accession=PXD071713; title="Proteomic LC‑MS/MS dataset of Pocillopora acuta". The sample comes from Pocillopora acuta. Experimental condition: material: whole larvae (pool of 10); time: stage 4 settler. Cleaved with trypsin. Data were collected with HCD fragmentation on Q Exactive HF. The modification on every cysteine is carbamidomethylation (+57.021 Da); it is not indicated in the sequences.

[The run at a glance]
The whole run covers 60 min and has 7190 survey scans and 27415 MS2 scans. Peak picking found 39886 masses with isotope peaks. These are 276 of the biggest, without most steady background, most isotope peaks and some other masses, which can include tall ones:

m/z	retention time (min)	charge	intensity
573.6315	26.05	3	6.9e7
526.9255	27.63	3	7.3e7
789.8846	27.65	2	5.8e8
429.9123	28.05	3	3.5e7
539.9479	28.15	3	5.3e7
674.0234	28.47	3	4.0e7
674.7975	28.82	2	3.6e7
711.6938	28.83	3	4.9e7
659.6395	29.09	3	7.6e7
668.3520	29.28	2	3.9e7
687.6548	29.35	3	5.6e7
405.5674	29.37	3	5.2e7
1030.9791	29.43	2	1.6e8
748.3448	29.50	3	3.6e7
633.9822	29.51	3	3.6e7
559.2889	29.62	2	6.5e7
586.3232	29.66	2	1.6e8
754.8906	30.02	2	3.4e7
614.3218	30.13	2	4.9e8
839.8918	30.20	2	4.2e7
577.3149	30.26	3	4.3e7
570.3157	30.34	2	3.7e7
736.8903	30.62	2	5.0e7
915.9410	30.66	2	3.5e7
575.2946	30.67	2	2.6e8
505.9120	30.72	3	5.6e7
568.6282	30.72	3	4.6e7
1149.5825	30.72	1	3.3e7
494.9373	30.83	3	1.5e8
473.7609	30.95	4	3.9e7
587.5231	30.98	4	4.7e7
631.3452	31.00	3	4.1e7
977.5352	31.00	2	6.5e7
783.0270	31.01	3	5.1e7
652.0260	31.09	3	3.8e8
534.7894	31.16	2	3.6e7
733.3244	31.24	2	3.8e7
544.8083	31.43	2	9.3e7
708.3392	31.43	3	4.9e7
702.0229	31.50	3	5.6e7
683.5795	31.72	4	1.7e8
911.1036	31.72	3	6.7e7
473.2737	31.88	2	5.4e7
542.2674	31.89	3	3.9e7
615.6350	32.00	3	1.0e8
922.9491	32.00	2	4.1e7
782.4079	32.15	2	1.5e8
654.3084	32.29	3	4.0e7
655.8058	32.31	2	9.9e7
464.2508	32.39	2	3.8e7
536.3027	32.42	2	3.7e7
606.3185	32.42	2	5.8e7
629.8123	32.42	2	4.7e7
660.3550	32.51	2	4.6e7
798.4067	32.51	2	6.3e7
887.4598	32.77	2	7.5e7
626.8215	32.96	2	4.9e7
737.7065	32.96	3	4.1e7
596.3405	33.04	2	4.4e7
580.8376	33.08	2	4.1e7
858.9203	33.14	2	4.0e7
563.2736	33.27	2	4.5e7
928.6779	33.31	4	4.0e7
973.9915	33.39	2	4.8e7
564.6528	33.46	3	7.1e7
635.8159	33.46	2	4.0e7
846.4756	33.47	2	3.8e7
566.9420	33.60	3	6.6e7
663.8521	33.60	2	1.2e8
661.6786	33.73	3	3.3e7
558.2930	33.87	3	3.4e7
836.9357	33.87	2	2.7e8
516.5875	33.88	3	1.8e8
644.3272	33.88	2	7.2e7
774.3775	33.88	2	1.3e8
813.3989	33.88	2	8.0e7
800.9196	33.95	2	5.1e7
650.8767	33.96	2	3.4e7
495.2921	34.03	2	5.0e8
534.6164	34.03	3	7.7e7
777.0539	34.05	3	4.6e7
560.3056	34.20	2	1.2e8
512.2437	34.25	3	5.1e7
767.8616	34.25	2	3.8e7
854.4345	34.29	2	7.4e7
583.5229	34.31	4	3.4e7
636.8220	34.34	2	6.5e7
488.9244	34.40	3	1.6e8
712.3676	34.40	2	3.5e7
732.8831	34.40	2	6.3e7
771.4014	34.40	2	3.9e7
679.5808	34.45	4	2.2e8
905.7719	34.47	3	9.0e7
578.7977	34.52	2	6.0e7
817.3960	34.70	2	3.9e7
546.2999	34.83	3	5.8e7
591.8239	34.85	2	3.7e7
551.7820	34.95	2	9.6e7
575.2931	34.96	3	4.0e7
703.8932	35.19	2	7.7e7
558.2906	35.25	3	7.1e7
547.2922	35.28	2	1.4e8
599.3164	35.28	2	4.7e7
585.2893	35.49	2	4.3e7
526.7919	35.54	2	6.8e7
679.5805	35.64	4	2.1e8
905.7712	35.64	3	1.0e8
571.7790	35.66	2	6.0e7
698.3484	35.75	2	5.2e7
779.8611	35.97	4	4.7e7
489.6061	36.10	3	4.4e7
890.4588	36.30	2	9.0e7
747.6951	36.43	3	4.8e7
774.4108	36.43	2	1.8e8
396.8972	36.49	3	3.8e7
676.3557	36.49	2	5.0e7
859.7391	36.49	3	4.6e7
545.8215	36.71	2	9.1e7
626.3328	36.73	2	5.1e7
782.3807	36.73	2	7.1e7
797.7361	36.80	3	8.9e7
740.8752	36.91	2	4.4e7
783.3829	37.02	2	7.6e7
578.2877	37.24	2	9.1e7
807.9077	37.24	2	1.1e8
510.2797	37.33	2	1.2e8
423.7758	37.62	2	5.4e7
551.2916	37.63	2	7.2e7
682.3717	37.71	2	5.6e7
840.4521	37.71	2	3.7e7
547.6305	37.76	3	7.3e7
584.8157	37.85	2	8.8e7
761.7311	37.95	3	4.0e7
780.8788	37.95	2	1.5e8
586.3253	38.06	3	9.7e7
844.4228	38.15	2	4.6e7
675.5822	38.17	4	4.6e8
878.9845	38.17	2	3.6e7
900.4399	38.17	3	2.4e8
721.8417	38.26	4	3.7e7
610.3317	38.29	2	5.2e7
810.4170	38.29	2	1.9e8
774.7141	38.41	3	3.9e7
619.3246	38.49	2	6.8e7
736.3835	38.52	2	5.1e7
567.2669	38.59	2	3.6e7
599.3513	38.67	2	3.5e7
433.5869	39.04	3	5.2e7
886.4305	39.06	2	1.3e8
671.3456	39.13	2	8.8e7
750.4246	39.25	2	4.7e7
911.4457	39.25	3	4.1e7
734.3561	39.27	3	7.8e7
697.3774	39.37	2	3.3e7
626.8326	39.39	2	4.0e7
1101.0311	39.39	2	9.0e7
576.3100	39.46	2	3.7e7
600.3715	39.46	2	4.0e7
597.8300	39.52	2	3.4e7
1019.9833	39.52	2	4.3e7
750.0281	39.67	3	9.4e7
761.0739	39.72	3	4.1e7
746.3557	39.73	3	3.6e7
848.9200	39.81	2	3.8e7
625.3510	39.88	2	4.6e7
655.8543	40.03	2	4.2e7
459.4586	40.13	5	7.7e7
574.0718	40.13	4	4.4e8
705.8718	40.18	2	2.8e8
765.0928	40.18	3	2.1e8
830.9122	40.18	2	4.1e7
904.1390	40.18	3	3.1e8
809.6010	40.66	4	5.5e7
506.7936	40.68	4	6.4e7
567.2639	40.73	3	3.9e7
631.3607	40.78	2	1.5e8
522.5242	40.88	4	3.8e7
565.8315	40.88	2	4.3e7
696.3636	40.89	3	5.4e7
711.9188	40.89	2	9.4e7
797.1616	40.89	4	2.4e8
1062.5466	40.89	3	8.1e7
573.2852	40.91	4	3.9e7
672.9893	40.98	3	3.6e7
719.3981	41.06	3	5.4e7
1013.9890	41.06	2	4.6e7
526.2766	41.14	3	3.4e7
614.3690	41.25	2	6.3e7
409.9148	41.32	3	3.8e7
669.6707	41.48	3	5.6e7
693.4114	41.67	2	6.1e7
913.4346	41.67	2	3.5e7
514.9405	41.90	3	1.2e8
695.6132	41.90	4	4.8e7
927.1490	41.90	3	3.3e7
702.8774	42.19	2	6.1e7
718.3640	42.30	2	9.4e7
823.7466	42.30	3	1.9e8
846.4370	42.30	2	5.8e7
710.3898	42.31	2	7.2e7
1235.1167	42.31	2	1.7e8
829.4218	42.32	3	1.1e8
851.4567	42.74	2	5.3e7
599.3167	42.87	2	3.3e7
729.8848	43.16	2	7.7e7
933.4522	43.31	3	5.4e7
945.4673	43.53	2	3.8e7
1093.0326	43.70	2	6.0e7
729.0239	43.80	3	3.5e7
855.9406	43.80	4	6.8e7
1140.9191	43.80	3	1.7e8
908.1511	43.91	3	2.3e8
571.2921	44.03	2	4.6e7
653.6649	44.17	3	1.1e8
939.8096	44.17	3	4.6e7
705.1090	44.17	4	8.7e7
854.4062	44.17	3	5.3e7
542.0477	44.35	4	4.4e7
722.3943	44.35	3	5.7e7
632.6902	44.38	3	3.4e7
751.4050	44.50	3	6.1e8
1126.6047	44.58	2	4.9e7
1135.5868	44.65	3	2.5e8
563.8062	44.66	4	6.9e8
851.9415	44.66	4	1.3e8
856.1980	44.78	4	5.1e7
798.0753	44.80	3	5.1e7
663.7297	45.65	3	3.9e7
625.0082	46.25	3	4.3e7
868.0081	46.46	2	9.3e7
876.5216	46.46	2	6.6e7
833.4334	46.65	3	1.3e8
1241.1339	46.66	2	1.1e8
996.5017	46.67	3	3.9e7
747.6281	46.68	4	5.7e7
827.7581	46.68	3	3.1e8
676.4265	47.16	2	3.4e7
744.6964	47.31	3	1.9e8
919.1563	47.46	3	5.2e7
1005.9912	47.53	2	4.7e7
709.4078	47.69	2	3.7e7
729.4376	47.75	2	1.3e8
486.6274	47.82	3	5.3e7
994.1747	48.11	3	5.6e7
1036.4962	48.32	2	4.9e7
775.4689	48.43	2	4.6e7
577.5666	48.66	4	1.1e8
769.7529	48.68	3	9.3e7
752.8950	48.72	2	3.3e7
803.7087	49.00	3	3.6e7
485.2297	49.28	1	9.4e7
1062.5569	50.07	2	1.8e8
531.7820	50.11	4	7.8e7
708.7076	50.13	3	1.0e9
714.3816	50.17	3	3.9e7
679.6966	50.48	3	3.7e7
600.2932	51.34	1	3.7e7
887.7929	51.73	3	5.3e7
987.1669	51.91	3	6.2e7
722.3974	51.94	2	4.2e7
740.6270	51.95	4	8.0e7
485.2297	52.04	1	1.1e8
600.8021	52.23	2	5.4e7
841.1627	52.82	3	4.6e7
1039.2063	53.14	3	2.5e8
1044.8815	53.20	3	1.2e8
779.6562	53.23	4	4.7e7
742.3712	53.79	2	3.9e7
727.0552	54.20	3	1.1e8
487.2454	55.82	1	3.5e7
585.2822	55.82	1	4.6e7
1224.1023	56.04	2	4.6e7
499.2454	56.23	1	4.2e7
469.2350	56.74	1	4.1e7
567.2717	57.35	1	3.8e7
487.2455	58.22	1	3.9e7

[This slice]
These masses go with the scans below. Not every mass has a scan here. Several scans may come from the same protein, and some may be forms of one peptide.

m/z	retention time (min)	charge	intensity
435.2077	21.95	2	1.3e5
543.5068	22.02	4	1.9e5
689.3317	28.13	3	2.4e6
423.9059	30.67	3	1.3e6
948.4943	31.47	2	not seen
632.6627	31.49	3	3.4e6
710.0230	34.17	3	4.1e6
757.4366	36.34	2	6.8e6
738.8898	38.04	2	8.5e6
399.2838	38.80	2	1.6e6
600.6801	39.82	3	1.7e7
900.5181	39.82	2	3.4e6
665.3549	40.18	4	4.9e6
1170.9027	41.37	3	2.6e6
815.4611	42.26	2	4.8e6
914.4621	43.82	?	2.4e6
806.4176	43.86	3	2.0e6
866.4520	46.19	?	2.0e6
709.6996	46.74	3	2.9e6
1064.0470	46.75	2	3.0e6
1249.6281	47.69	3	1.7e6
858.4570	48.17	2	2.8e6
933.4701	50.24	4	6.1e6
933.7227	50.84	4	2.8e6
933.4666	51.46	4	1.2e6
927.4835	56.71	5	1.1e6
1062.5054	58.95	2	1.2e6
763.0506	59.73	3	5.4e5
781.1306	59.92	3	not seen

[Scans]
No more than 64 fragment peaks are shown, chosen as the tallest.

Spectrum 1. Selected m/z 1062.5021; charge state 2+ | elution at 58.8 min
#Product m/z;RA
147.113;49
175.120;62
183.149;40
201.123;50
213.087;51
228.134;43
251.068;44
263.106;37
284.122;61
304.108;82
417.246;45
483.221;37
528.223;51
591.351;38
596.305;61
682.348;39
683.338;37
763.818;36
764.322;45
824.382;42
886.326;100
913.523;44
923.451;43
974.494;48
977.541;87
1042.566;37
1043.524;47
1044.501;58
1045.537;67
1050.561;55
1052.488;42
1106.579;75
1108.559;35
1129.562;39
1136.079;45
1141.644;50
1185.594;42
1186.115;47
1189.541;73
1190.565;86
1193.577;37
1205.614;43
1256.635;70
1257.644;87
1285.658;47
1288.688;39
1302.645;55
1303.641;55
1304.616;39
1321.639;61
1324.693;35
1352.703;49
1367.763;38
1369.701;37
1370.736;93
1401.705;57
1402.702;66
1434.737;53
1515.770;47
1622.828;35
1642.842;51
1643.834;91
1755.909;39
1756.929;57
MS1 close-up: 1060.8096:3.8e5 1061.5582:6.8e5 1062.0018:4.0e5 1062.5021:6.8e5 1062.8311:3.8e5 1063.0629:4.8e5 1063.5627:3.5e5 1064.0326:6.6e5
Interpreted peaks: y1 = 175.120, y5-NH3 = 682.348, y7 = 974.494, y8 = 1045.537, precursor-NH3^2 = 1052.488, y10-CH4SO = 1256.635, y10-CH4SO 13C = 1257.644, y10-H2O = 1302.645, y10-H2O 13C = 1303.641
Suggested sequence: MSPDAWIQM(ox)AFQLTFYR selected as M+3 (prob. 30%) / MSPDAWIQ(deam)M(ox)AFQLTFYR selected as M+2 (prob. 15%)

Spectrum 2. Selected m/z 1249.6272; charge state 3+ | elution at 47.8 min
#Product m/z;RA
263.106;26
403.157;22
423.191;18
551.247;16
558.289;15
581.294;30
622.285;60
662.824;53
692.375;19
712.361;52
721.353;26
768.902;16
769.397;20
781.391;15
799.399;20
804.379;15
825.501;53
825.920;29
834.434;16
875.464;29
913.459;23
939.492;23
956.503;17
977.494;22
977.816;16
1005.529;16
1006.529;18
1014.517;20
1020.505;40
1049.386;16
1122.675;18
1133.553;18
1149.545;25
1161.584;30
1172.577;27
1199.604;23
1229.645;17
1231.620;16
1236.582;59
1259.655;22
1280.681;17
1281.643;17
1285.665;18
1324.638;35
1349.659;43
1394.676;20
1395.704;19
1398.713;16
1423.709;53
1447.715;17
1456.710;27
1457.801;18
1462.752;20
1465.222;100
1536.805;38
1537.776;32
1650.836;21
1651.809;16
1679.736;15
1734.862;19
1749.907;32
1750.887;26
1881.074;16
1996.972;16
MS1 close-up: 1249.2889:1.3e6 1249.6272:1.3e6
Interpreted peaks: y3 = 423.191, y4 = 551.247, y5-CH4SO = 558.289, b10^2 = 581.294, y5 = 622.285, b11^2 = 662.824, b12^2 = 712.361, y6 = 721.353, b13^2 = 768.902, b13^2 13C = 769.397, b14^2 = 825.920, y7 = 834.434, b15^2 = 875.464, y9-CH4SO = 956.503, b9 = 1014.517, y9 = 1020.505, b20-H2O^2 = 1133.553, y10 = 1149.545, b10 = 1161.584, y11-CH4SO = 1172.577, y11 = 1236.582, y12-CH4SO = 1285.665, b11 = 1324.638, y12 = 1349.659, b12 = 1423.709, b26-H2O^2 = 1447.715, b26^2 = 1456.710, y13 = 1462.752, b13 = 1536.805, b14 = 1650.836, y16 = 1734.862, b15 = 1749.907, y18 = 1996.972
Suggested sequence: HVLVAHNNEFYVLNVFDGSQLLSEGELVAQM(ox)EK selected as M+1 (prob. 99%)

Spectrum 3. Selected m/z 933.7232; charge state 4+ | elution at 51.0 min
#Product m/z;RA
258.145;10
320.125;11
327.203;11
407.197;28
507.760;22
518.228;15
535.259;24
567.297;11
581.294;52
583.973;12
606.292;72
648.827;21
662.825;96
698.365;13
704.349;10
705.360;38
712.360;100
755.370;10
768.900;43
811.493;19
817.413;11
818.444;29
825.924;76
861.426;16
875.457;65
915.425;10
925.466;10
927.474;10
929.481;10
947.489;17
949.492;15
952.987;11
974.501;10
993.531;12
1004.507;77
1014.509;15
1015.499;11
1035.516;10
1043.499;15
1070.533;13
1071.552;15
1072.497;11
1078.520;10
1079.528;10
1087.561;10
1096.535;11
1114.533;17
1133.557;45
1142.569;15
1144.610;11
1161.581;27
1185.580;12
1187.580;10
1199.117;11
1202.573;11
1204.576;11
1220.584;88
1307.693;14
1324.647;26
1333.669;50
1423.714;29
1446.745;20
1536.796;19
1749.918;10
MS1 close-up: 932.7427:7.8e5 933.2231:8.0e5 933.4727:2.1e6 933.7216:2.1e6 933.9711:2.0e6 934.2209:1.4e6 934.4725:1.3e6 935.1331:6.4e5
Interpreted peaks: y2-H2O = 258.145, int FDG = 320.125, int VLN = 327.203, y3 = 407.197, b9^2 = 507.760, y4-NH3 = 518.228, y4 = 535.259, b10^2 = 581.294, b15^3 = 583.973, y5 = 606.292, b11^2 = 662.825, y6 = 705.360, b12^2 = 712.360, b13^2 = 768.900, b14-NH3^2 = 817.413, y7 = 818.444, b14^2 = 825.924, b15^2 = 875.457, y8-H2O = 929.481, y8 = 947.489, y9 = 1004.507, b9 = 1014.509, y10 = 1133.557, b20^2 = 1142.569, b10 = 1161.581, y11-H2O = 1202.573, y11 = 1220.584, b11 = 1324.647, y12 = 1333.669, b12 = 1423.714, y13 = 1446.745, b13 = 1536.796, b15 = 1749.918
Suggested sequence: HVLVAHNNEFYVLNVFDGSQLLSEGELVAQMEK selected as M+2 (prob. 99%)

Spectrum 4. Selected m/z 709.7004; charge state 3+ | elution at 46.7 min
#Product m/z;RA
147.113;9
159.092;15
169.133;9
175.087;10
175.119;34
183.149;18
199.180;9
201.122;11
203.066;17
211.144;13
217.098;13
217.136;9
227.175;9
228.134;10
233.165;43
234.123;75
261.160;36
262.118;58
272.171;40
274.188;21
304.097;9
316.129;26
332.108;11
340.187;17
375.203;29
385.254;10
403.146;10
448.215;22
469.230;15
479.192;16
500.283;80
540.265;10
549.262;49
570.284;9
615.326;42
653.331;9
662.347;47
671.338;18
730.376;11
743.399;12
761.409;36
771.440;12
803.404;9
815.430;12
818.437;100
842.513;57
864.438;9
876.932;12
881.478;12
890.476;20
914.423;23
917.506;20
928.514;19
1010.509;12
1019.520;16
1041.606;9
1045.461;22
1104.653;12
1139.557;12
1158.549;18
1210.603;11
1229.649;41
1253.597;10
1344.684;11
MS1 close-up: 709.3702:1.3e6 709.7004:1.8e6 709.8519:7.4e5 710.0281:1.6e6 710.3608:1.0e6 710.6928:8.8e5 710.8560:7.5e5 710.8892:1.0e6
Interpreted peaks: y1 = 175.119, a2 = 199.180, b2 = 227.175, int AVG = 228.134, int EPL = 340.187, y4 = 448.215, int EPLE = 469.230, int PLEEA = 540.265, y5 = 549.262, b6-H2O = 653.331, y6 = 662.347, b6 = 671.338, y7-H2O = 743.399, y7 = 761.409, y8 = 818.437, b8-NH3 = 864.438, b8 = 881.478, y9 = 917.506, b9 = 1010.509, b10 = 1139.557, b11 = 1210.603
Suggested sequence: ILNNSEPLEEAVGVLTSADR (prob. 99%)

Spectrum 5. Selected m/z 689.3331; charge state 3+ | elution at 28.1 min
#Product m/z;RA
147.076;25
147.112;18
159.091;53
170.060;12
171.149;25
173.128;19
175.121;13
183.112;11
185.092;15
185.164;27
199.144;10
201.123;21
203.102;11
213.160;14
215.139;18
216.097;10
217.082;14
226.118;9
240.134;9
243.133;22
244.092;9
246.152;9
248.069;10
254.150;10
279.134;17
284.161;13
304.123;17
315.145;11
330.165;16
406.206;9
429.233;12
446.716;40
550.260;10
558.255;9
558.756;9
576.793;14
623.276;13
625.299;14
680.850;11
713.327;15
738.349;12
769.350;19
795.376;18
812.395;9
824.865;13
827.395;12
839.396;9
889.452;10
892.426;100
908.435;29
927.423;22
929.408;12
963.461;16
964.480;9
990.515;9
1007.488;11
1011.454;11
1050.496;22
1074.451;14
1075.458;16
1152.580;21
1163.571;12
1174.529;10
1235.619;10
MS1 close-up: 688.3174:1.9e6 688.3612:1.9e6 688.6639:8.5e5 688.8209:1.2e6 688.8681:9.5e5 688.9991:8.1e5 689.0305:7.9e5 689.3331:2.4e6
Interpreted peaks: imm(W) = 159.091, y1 = 175.121, a2 = 185.164, b2 = 213.160, int APG = 226.118, y2 = 246.152, y8^2 = 446.716, y6 = 738.349, y15^2 = 769.350, y7 = 795.376, y16-NH3^2 = 824.865, y8 = 892.426, y9 = 963.461, y10 = 1050.496, y11 = 1163.571
Suggested sequence: VLWQGSDDLSAPGPEHEAR selected as M+2 (prob. 98%)

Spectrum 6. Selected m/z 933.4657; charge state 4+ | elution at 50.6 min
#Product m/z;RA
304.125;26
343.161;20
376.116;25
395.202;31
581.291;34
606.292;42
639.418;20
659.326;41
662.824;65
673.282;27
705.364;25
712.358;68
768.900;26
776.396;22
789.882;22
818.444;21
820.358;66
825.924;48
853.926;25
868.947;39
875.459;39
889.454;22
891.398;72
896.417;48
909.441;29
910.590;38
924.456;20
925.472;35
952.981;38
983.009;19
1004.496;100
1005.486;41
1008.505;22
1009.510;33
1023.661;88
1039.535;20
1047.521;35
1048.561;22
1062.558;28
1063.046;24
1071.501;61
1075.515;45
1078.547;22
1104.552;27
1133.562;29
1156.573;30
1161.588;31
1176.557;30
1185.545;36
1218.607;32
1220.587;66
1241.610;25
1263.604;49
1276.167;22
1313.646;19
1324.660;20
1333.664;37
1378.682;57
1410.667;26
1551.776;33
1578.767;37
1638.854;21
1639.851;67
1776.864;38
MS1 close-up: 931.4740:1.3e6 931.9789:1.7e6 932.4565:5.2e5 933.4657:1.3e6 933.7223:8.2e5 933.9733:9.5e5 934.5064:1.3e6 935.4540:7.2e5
Interpreted peaks: b10^2 = 581.291, y5 = 606.292, b11^2 = 662.824, y6 = 705.364, b12^2 = 712.358, b13^2 = 768.900, y7 = 818.444, b14^2 = 825.924, b15^2 = 875.459, b24^3 = 909.441, y9 = 1004.496, b19^2 = 1078.547, y10 = 1133.562, b10 = 1161.588, y11 = 1220.587, b11 = 1324.660, y12 = 1333.664
Suggested sequence: HVLVAHNNEFYVLNVFDGSQLLSEGELVAQMEK selected as M+1 (prob. 60%) / HVLVAHNNEFYVLNVFDGSQ(deam)LLSEGELVAQMEK (prob. 25%)

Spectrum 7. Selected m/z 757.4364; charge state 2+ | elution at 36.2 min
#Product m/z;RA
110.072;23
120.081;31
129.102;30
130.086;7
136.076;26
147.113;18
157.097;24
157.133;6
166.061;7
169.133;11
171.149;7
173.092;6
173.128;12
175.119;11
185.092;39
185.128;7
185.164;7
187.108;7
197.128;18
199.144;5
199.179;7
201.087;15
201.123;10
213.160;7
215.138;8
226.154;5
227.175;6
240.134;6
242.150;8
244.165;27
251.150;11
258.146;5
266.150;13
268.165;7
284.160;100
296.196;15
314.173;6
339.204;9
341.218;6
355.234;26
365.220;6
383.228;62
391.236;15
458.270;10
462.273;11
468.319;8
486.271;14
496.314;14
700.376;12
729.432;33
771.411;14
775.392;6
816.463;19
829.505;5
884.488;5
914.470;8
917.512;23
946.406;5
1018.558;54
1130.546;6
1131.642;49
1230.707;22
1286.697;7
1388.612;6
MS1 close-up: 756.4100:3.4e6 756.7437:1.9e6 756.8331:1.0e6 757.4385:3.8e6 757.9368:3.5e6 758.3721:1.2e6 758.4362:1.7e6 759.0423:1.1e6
Interpreted peaks: imm(F) = 120.081, y1-H2O = 129.102, y1-NH3 = 130.086, y1 = 147.113, a2 = 157.097, int LA-CO = 157.133, int PV-CO = 169.133, int VV-CO = 171.149, b2 = 185.092, int LA = 185.128, int VI-CO = 185.164, int PV = 197.128, int VV = 199.144, int VI = 213.160, int IT = 215.138, y2-H2O = 226.154, int GLA = 242.150, y2 = 244.165, b3-H2O = 266.150, int PGL = 268.165, b3 = 284.160, int PVV = 296.196, int PGLA = 339.204, a4 = 355.234, y7^2 = 365.220, b4 = 383.228, y3 = 391.236, y4 = 462.273, a5 = 468.319, int PGLAF = 486.271, b5 = 496.314, y7 = 729.432, y8 = 816.463, y9 = 917.512, y10 = 1018.558, y11 = 1131.642, y12 = 1230.707
Suggested sequence: SPVVITTSPGLAFPK (prob. 99%)

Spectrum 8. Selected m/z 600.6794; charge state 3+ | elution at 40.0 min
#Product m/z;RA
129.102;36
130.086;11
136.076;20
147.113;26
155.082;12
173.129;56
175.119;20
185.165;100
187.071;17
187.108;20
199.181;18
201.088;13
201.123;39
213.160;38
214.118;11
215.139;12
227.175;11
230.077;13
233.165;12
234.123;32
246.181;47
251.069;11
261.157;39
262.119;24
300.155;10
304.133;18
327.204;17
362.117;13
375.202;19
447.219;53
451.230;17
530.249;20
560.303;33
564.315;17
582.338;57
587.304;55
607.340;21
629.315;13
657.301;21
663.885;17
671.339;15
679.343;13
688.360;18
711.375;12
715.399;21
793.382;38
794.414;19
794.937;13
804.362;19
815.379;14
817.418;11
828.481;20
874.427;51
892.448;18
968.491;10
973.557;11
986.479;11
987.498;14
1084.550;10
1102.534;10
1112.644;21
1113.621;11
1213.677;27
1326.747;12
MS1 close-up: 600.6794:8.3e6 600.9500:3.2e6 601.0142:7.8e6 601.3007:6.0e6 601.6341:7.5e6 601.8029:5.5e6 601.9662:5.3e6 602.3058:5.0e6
Interpreted peaks: y1-H2O = 129.102, y1-NH3 = 130.086, y1 = 147.113, a2 = 185.165, b2 = 213.160, y2 = 246.181, b3 = 327.204, int NFL = 375.202, y5 = 587.304, y11^2 = 607.340, y12^2 = 663.885, y6 = 715.399, y7 = 828.481, y10 = 1112.644, y11 = 1213.677
Suggested sequence: IVNFLTGNLLKPEDVK (prob. 99%)

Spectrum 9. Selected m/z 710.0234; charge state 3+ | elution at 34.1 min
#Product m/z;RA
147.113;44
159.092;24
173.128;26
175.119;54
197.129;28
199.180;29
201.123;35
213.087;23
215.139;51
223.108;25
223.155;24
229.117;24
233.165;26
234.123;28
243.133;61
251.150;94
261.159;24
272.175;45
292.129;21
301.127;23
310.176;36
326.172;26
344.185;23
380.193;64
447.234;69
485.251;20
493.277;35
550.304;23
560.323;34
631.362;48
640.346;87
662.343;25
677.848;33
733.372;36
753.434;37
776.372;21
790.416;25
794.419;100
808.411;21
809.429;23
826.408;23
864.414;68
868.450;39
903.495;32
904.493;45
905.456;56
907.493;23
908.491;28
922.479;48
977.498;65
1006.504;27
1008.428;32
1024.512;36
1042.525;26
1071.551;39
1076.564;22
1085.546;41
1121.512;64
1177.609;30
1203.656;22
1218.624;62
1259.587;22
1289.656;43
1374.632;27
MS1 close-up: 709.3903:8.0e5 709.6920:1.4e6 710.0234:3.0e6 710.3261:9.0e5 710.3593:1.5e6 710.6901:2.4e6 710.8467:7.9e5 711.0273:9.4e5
Interpreted peaks: y1 = 147.113, int ID-CO = 201.123, int EL-CO = 215.139, a2 = 223.155, int ID = 229.117, int LF-CO = 233.165, int EL = 243.133, b2 = 251.150, int LF = 261.159, int YQ = 292.129, int HY = 301.127, y2 = 310.176, b3 = 380.193, y3 = 447.234, int YALH = 485.251, b4 = 493.277, y4 = 560.323, y5 = 631.362, b5 = 640.346, b6 = 753.434, y6 = 794.419, b7 = 868.450, y7-NH3 = 905.456, y7 = 922.479, b9-H2O = 1024.512, b9 = 1042.525, y8 = 1085.546, y11 = 1374.632
Suggested sequence: LHELFIDSSYQYALHYK selected as M+1 (prob. 99%)

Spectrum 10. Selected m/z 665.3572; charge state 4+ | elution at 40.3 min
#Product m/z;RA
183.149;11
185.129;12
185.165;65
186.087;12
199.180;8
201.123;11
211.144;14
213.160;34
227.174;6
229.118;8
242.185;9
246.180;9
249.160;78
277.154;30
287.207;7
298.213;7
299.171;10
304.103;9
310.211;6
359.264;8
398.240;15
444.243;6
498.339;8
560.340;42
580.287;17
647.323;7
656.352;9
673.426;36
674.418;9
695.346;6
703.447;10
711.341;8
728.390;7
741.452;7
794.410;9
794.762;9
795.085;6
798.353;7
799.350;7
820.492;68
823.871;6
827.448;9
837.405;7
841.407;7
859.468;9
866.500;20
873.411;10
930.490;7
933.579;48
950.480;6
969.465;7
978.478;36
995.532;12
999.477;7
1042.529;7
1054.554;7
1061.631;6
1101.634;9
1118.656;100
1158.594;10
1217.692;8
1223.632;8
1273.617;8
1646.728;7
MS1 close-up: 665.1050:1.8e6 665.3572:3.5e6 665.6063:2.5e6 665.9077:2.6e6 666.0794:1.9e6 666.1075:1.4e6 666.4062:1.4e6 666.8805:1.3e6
Interpreted peaks: y2 = 246.180, a2 = 249.160, b2 = 277.154, int LLA = 298.213, int PLV = 310.211, y3 = 359.264, y17^3 = 695.346, y6 = 703.447, y20^3 = 794.410, y13^2 = 823.871, y7 = 866.500, y14^2 = 873.411, b16-NH3^2 = 969.465, y16^2 = 978.478, y8 = 995.532, y17^2 = 1042.529, y9 = 1158.594, y10 = 1273.617, y13 = 1646.728
Suggested sequence: YLLAIKPLVDEEDYEYTKDLVK selected as M+1 (prob. 99%)

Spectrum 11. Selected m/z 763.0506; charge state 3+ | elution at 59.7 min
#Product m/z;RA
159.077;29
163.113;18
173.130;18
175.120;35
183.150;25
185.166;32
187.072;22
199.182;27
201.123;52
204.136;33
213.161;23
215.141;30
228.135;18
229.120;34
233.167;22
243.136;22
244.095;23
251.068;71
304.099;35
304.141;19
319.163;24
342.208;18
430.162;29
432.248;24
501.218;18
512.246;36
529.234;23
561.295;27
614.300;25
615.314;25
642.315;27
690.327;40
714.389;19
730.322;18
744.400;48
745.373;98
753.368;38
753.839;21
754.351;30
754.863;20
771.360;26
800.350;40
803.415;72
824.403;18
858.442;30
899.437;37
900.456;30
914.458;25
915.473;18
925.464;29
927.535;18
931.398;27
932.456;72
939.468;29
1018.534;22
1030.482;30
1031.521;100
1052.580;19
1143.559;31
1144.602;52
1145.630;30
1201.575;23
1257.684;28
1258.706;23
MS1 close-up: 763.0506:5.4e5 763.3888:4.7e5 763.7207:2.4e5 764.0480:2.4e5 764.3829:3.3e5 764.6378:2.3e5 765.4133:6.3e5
Interpreted peaks: a2 = 159.077, b2 = 187.072, y2 = 204.136, b3 = 244.095, y3 = 319.163, b5 = 430.162, y4 = 432.248, int ELEE = 501.218, b6 = 529.234, y5 = 561.295, b7 = 642.315, y6 = 690.327, b8 = 771.360, y7 = 803.415, y8-H2O = 914.458, b9 = 931.398, y8 = 932.456, y9 = 1031.521, b11 = 1143.559, y10 = 1144.602, y11 = 1257.684
Suggested sequence: DAGGEVLECVLIVELEELDGK (prob. 99%)

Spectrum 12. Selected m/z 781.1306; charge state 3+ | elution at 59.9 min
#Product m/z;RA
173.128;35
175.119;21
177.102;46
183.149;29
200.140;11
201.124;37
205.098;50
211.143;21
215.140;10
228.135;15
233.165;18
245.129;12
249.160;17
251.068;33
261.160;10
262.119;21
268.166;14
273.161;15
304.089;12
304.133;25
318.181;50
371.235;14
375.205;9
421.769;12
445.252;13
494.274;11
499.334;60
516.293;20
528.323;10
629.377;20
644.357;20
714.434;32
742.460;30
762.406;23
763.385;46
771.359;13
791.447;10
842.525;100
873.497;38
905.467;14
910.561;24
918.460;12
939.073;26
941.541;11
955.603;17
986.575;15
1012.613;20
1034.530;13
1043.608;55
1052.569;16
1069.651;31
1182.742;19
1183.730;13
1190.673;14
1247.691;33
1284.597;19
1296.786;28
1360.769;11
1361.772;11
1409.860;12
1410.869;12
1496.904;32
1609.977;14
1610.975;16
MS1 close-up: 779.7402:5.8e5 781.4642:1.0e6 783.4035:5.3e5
Interpreted peaks: a2 = 177.102, b2 = 205.098, int GPI = 268.166, b3 = 318.181, y7^2 = 421.769, y4 = 499.334, y7 = 842.525, y16^2 = 910.561, y17^2 = 939.073, y8 = 955.603, y18^2 = 1012.613, y9 = 1069.651, y10 = 1182.742, y11 = 1296.786, y12 = 1409.860, y12 13C = 1410.869, y13 = 1496.904, y14 = 1609.977, y14 13C = 1610.975
Suggested sequence: GFLFGPILSLNLNLPFVPVRK (prob. 99%)

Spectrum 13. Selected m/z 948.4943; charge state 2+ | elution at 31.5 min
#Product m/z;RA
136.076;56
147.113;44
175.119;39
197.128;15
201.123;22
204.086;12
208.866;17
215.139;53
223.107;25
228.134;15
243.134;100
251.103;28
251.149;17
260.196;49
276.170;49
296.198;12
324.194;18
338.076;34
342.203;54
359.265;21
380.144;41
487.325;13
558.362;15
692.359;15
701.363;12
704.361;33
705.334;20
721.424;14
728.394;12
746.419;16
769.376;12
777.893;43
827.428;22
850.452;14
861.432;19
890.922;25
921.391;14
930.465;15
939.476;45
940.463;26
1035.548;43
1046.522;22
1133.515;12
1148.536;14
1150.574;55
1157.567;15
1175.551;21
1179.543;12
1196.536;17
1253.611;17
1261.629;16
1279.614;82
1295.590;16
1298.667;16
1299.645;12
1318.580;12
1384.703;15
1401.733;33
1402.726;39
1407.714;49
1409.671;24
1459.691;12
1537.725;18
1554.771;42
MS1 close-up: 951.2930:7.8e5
Interpreted peaks: imm(Y) = 136.076, y1 = 147.113, a2 = 215.139, int QV = 228.134, b2 = 243.134, y2 = 260.196, int FK = 276.170, b3-H2O = 324.194, b3 = 342.203, y3 = 359.265, y4 = 487.325, y5 = 558.362, y12^2 = 704.361, b12^2 = 705.334, y6 = 721.424, b6-H2O = 728.394, y13^2 = 777.893, y14^2 = 827.428, b7 = 861.432, precursor-H2O^2 = 939.476, y9 = 1035.548, b9 = 1046.522, y10 = 1150.574, b10 = 1175.551, y11 = 1279.614, y12 = 1407.714, b12 = 1409.671, b13 = 1537.725, y13 = 1554.771
Suggested sequence: ELVFKEDGQEYAQVLK (prob. 99%)

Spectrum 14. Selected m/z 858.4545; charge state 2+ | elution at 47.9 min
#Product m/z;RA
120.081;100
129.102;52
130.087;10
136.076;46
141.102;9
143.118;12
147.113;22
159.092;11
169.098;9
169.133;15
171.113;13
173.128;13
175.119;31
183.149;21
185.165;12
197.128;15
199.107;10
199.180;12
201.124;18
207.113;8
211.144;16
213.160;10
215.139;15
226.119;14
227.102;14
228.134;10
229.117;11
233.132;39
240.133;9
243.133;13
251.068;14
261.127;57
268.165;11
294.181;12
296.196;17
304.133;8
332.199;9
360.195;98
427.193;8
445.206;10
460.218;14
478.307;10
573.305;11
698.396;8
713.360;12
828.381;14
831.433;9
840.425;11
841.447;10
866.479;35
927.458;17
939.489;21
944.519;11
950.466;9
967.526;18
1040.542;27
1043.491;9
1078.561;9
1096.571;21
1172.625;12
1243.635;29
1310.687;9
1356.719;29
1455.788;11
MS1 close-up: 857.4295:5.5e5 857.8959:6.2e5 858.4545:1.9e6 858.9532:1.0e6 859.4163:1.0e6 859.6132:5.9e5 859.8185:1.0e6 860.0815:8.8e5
Interpreted peaks: imm(F) = 120.081, y1-H2O = 129.102, y1-NH3 = 130.087, imm(Y) = 136.076, int PA-CO = 141.102, y1 = 147.113, int PA = 169.098, int TP-CO = 171.113, int LV-CO = 185.165, b2-CH4SO = 197.128, int TP = 199.107, int LV = 213.160, int PAG = 226.119, a2 = 233.132, b2 = 261.127, y2 = 294.181, b3-CH4SO = 296.196, a3 = 332.199, b3 = 360.195, int PAGYA = 460.218, y4 = 478.307, int PAGYAI = 573.305, y8 = 866.479, y9 = 967.526, y10-H2O = 1078.561, y10 = 1096.571, y11 = 1243.635, y12 = 1356.719, y13 = 1455.788
Suggested sequence: M(ox)LVLFETPAGYAIFK (prob. 99%)

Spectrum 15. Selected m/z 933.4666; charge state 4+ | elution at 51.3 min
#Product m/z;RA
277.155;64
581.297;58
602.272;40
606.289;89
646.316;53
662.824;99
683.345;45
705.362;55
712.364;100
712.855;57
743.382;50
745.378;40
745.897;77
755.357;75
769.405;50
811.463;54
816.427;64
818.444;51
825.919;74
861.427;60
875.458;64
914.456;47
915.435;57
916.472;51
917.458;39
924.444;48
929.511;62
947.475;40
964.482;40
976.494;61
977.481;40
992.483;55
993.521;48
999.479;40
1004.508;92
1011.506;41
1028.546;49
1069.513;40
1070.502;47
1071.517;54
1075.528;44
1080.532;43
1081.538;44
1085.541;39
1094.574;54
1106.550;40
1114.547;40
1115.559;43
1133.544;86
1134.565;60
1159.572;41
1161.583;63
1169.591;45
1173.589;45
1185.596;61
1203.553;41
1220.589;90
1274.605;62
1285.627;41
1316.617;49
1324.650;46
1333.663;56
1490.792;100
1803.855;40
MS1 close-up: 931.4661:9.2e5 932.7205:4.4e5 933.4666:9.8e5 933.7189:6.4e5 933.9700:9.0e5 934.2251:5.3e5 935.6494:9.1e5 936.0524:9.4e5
Interpreted peaks: b10^2 = 581.297, y11-NH3^2 = 602.272, y5 = 606.289, b11^2 = 662.824, y6 = 705.362, b12^2 = 712.364, y7 = 818.444, b14^2 = 825.919, b15^2 = 875.458, y17^2 = 917.458, y8 = 947.475, y9 = 1004.508, b19-H2O^2 = 1069.513, y10-H2O = 1115.559, y10 = 1133.544, b10 = 1161.583, y11-NH3 = 1203.553, y11 = 1220.589, y12-NH3 = 1316.617, b11 = 1324.650, y12 = 1333.663
Suggested sequence: HVLVAHNNEFYVLNVFDGSQLLSEGELVAQMEK selected as M+1 (prob. 50%) / HVLVAHNNEFYVLNVFDGSQ(deam)LLSEGELVAQMEK (prob. 35%)

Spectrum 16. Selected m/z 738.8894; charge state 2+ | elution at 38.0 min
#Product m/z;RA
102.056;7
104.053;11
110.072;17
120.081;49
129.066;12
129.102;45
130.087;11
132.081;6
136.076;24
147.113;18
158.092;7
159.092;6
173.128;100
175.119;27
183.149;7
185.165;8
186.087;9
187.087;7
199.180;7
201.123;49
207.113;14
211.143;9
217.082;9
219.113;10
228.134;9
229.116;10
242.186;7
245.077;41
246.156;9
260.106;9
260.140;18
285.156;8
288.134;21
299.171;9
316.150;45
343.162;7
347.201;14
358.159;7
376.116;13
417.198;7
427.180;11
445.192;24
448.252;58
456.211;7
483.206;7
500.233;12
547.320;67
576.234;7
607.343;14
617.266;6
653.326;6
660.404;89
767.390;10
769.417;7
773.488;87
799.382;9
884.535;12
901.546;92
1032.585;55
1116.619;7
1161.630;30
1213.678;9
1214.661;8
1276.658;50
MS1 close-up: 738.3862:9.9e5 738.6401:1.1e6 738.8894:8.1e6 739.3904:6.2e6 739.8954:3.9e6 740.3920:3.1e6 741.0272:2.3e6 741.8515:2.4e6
Interpreted peaks: imm(E) = 102.056, imm(M) = 104.053, y1-NH3 = 158.092, a2 = 173.128, y1 = 175.119, b2 = 201.123, int DE-CO = 217.082, int DE = 245.077, y2 = 246.156, int MQ = 260.106, b3 = 316.150, y3 = 347.201, int LDE = 358.159, int DEM = 376.116, a4 = 417.198, b4-H2O = 427.180, b4 = 445.192, y4 = 448.252, y5 = 547.320, b5 = 576.234, y6 = 660.404, y7 = 773.488, y8 = 901.546, y9 = 1032.585, y10 = 1161.630, y11 = 1276.658
Suggested sequence: SLDEMQLLVTTAR (prob. 99%)

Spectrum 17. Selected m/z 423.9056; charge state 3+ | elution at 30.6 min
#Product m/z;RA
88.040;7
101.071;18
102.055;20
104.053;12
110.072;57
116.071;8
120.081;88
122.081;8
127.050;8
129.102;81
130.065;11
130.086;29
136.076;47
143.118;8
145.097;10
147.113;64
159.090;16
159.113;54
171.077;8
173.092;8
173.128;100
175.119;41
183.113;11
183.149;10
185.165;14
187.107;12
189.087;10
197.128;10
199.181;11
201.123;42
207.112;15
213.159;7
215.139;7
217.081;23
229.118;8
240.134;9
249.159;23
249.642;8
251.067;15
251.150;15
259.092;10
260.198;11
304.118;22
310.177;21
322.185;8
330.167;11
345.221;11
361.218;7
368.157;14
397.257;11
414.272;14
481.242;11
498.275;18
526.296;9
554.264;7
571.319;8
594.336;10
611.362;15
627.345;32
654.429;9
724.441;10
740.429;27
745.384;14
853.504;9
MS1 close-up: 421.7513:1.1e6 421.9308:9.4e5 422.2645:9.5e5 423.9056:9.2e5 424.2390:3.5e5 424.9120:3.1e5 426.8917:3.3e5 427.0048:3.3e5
Interpreted peaks: imm(D) = 88.040, imm(E) = 102.055, imm(H) = 110.072, y1-H2O = 129.102, y1-NH3 = 130.086, y1 = 147.113, a2 = 173.128, b2-H2O = 183.113, b2 = 201.123, y2 = 260.198, int TDI = 330.167, int TEH = 368.157, y3 = 397.257, int LTEH = 481.242, y4 = 526.296, y5 = 627.345, y6 = 740.429, y7 = 853.504
Suggested sequence: TVTDILTEHIK (prob. 99%)

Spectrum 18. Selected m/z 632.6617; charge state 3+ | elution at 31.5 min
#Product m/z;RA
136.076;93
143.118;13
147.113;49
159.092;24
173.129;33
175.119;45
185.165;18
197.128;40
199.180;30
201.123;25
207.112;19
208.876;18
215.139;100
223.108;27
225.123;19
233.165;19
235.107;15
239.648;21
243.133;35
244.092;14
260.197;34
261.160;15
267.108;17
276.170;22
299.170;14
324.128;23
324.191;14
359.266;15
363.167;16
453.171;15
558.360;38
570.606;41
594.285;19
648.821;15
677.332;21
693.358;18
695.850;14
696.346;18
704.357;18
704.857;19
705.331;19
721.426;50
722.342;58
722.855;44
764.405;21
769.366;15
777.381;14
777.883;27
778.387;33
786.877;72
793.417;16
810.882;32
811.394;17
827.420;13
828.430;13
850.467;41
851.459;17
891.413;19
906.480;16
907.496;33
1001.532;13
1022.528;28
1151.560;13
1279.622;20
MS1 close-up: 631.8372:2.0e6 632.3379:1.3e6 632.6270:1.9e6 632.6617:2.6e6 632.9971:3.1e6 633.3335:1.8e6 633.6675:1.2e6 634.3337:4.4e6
The same neutral mass as scan 13, at another charge and at about the same time. The peaks in common include scan 13's y2, y3, y5, y6, y11, y12^2, y13^2 and y14^2.
Interpreted peaks: imm(Y) = 136.076, y1 = 147.113, a2 = 215.139, b2-H2O = 225.123, b2 = 243.133, y2 = 260.197, int AQV = 299.170, b3-H2O = 324.191, y3 = 359.266, int YAQ = 363.167, y5 = 558.360, y12-NH3^2 = 695.850, y12-NH3^2 13C = 696.346, y12^2 = 704.357, y12^2 13C = 704.857, b12^2 = 705.331, y6 = 721.426, b13^2 = 769.366, y13^2 = 777.883, y13^2 13C = 778.387, y14^2 = 827.420, y7 = 850.467, y11 = 1279.622
Suggested sequence: ELVFKEDGQEYAQVLK (prob. 99%)

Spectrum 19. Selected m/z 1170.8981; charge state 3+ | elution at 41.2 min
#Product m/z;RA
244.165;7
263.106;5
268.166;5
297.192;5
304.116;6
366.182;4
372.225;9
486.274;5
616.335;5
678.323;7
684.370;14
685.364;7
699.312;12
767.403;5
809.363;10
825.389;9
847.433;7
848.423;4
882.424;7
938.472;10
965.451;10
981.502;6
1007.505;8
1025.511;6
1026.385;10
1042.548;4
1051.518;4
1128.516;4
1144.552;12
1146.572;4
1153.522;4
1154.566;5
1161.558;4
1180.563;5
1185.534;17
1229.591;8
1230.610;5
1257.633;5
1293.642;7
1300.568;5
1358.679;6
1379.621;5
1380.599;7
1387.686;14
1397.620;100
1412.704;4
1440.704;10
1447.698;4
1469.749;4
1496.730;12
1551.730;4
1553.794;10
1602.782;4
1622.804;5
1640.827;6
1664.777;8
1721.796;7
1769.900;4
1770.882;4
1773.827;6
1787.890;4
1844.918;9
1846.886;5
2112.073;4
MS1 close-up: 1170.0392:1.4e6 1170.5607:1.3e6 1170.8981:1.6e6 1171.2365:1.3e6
Interpreted peaks: int PAV = 268.166, y3 = 372.225, b6 = 616.335, int PSNHEL = 678.323, y12^2 = 699.312, y6 = 809.363, y8 = 965.451, b10 = 1051.518, y9 = 1128.516, b11 = 1180.563, y10 = 1185.534, y22^2 = 1229.591, b12 = 1293.642, y11 = 1300.568, y12-NH3 = 1380.599, y12 = 1397.620, b13 = 1440.704, y27^2 = 1496.730, y28-H2O^2 = 1551.730, b14 = 1553.794, b15-H2O = 1622.804, b15 = 1640.827, y15 = 1664.777, y16 = 1721.796, b16-H2O = 1769.900, b16-NH3 = 1770.882, b16 = 1787.890, b17 = 1844.918, b20 = 2112.073
Suggested sequence: LSTSQVPSNHELFLSFGPAVPDGYGVCYNPQK selected as M+2 (prob. 99%)

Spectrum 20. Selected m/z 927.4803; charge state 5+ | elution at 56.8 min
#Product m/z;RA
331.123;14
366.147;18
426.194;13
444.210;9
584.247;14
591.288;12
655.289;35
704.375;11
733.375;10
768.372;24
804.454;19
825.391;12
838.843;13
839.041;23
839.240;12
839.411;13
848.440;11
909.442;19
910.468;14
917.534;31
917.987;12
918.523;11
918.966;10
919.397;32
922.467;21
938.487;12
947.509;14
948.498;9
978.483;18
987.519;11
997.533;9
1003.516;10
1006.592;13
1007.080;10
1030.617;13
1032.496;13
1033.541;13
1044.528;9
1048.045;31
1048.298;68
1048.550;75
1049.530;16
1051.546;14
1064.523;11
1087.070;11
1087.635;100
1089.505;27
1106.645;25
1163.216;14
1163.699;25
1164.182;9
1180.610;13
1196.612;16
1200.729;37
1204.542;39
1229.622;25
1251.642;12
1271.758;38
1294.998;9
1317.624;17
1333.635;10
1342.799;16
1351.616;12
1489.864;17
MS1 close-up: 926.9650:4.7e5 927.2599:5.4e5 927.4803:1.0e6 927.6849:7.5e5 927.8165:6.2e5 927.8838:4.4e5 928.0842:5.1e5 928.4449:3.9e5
Interpreted peaks: b3 = 331.123, b4-H2O = 426.194, b4 = 444.210, b7-H2O = 733.375, b8 = 848.440, b9 = 947.509, y16^2 = 978.483, y17-H2O^2 = 1033.541
Suggested sequence: QDSLPPLPVPSLQQTMDKYLLAIKPLVDEEDYEYTKDLVK selected as M+1 (prob. 15%) / QDSLPPLPVPSLQ(deam)QTMDKYLLAIKPLVDEEDYEYTKDLVK (prob. 10%) / QDSLPPLPVPSLQQ(deam)TMDKYLLAIKPLVDEEDYEYTKDLVK (prob. 10%)

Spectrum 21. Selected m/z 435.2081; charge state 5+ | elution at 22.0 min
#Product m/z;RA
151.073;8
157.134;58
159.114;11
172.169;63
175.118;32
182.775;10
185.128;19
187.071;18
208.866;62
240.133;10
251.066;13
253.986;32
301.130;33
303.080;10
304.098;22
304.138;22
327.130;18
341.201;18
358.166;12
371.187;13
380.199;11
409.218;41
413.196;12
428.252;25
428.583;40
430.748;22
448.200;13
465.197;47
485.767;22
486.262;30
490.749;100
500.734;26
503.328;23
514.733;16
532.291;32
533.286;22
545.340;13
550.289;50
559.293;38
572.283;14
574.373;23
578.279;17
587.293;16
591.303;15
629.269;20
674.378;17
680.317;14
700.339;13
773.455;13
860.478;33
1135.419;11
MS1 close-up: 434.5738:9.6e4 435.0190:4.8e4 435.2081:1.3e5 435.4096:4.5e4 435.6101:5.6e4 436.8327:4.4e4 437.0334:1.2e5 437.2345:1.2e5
Interpreted peaks: y1 = 175.118, b2 = 301.130, y6^2 = 409.218, b3 = 448.200, b8^2 = 465.197, y7^2 = 490.749, b9^2 = 514.733, y4 = 532.291, y8^2 = 572.283
Suggested sequence: YHFTGHEGVYYERPPYR selected as M+1 (prob. 99%)

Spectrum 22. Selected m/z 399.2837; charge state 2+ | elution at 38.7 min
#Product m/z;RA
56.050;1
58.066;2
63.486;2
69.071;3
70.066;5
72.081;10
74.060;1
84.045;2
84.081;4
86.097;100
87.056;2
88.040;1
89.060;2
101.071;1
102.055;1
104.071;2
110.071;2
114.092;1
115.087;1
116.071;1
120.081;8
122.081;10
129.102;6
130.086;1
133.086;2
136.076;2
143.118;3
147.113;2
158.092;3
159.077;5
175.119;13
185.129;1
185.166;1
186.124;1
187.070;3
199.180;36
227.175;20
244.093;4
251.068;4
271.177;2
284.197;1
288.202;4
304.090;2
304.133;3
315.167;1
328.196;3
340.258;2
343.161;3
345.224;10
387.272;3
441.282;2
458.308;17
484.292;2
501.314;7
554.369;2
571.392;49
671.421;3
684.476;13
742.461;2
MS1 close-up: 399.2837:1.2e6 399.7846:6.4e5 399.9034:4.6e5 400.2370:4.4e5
Interpreted peaks: imm(L/I) = 86.097, y1-NH3 = 158.092, y1 = 175.119, a2 = 199.180, b2 = 227.175, y2-NH3 = 271.177, int LLG = 284.197, y2 = 288.202, y3-NH3 = 328.196, b3 = 340.258, y3 = 345.224, y4-NH3 = 441.282, y4 = 458.308, y5-NH3 = 554.369, y5 = 571.392, y6 = 684.476
Suggested sequence: IILLGLR (prob. 85%)

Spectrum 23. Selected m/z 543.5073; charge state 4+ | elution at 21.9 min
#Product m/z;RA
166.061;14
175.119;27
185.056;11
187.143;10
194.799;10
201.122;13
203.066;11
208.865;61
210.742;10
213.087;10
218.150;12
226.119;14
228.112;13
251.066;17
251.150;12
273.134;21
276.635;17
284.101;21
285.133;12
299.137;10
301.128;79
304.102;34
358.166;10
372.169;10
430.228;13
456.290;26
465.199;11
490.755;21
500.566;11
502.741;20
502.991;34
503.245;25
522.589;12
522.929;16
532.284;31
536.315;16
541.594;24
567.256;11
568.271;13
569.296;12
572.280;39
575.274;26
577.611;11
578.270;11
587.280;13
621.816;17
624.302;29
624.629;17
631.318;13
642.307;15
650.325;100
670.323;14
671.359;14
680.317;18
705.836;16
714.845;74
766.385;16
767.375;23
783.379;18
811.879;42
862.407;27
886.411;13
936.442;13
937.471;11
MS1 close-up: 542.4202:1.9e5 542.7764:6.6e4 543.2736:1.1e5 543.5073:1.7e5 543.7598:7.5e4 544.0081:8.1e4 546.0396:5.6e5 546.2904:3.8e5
Interpreted peaks: y1 = 175.119, a2 = 273.134, int HF = 285.133, b2 = 301.128, b6^2 = 372.169, b8^2 = 465.199, y7^2 = 490.755, y16^4 = 502.741, y16^4 13C = 502.991, y16^4 13C2 = 503.245, y12^3 = 522.589, y4 = 532.284, y13^3 = 541.594, y8^2 = 572.280, y14^3 = 575.274, y9^2 = 621.816, y15^3 = 624.302, y10^2 = 650.325, y5-NH3 = 671.359, y11-H2O^2 = 705.836, y11^2 = 714.845, y12^2 = 783.379, y13^2 = 811.879, y14^2 = 862.407
Suggested sequence: YHFTGHEGVYYERPPYR (prob. 99%)

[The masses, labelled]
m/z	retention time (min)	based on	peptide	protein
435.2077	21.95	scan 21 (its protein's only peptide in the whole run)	YHFTGHEGVYYERPPYR selected as M+1	CWF19-like protein 1 (A0AAU9VM43) (rests on one peptide)
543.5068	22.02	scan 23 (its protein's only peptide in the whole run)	YHFTGHEGVYYERPPYR	CWF19-like protein 1 (A0AAU9VM43) (rests on one peptide)
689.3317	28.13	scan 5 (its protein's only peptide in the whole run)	VLWQGSDDLSAPGPEHEAR selected as M+2	Phosphodiesterase delta-like protein (A0AAU9X405) (rests on one peptide)
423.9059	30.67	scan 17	TVTDILTEHIK	Adenine phosphoribosyltransferase (A0A3M6V2Q4)
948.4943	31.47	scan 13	ELVFKEDGQEYAQVLK	Eukaryotic translation initiation factor 4C (A0A3M6V1R7)
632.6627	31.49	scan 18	ELVFKEDGQEYAQVLK	Eukaryotic translation initiation factor 4C (A0A3M6V1R7)
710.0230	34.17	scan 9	LHELFIDSSYQYALHYK selected as M+1	Choline/carnitine acyltransferase domain-containing protein (A0A3M6V3I9)
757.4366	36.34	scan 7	SPVVITTSPGLAFPK	Choline/carnitine acyltransferase domain-containing protein (A0A3M6V3I9)
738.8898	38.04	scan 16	SLDEMQLLVTTAR	Choline/carnitine acyltransferase domain-containing protein (A0A3M6V3I9)
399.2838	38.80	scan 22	IILLGLR	Eukaryotic translation initiation factor 4C (A0A3M6V1R7)
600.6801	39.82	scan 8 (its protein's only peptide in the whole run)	IVNFLTGNLLKPEDVK	Ig-like domain-containing protein (A0AAU9WIP4) (rests on one peptide)
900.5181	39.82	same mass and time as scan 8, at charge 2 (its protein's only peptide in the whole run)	IVNFLTGNLLKPEDVK	Ig-like domain-containing protein (A0AAU9WIP4) (rests on one peptide)
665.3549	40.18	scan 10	YLLAIKPLVDEEDYEYTKDLVK selected as M+1	Choline/carnitine acyltransferase domain-containing protein (A0A3M6V3I9)
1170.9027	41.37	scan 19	LSTSQVPSNHELFLSFGPAVPDGYGVCYNPQK selected as M+2	Choline/carnitine acyltransferase domain-containing protein (A0A3M6V3I9)
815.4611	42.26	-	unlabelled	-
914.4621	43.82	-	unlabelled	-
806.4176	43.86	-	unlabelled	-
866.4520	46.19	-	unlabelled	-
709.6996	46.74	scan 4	ILNNSEPLEEAVGVLTSADR	a variant or close relative of Choline/carnitine acyltransferase domain-containing protein (A0A3M6V3I9)
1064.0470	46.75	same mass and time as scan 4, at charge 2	ILNNSEPLEEAVGVLTSADR	a variant or close relative of Choline/carnitine acyltransferase domain-containing protein (A0A3M6V3I9)
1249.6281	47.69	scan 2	HVLVAHNNEFYVLNVFDGSQLLSEGELVAQM(ox)EK selected as M+1	Choline/carnitine acyltransferase domain-containing protein (A0A3M6V3I9)
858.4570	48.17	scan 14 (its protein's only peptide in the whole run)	M(ox)LVLFETPAGYAIFK	Nucleolar protein 58 (A0A3M6UHB3) (rests on one peptide)
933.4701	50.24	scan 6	HVLVAHNNEFYVLNVFDGSQLLSEGELVAQMEK selected as M+1 (uncertain)	Choline/carnitine acyltransferase domain-containing protein (A0A3M6V3I9)
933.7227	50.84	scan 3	HVLVAHNNEFYVLNVFDGSQLLSEGELVAQMEK selected as M+2	Choline/carnitine acyltransferase domain-containing protein (A0A3M6V3I9)
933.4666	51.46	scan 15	HVLVAHNNEFYVLNVFDGSQLLSEGELVAQMEK selected as M+1 (modification uncertain)	Choline/carnitine acyltransferase domain-containing protein (A0A3M6V3I9)
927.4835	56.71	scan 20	QDSLPPLPVPSLQQTMDKYLLAIKPLVDEEDYEYTKDLVK selected as M+1 (only a guess)	Choline/carnitine acyltransferase domain-containing protein (A0A3M6V3I9), if the peptide is right
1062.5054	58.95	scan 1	MSPDAWIQM(ox)AFQLTFYR selected as M+3 (only a guess)	Choline/carnitine acyltransferase domain-containing protein (A0A3M6V3I9), if the peptide is right
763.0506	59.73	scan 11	DAGGEVLECVLIVELEELDGK	Adenine phosphoribosyltransferase (A0A3M6V2Q4)
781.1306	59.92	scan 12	GFLFGPILSLNLNLPFVPVRK	Adenine phosphoribosyltransferase (A0A3M6V2Q4)

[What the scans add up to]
- Scans 2, 3, 4, 6, 7, 9, 10, 15, 16 and 19: 7 peptides of Choline/carnitine acyltransferase domain-containing protein (pdam_00019955, A0A3M6V3I9, Pocillopora damicornis) or of its close relatives. Scans 1 and 20 may belong here too.
- Scans 11, 12 and 17: 3 peptides of Adenine phosphoribosyltransferase (pdam_00017012, A0A3M6V2Q4, Pocillopora damicornis). These scans cover residues 49-59, 75-95 and 152-172 of its 185 residues.
- Scans 13, 18 and 22: 2 peptides of Eukaryotic translation initiation factor 4C (pdam_00007337, A0A3M6V1R7, Pocillopora damicornis). These scans cover residues 25-40 and 76-82 of its 154 residues.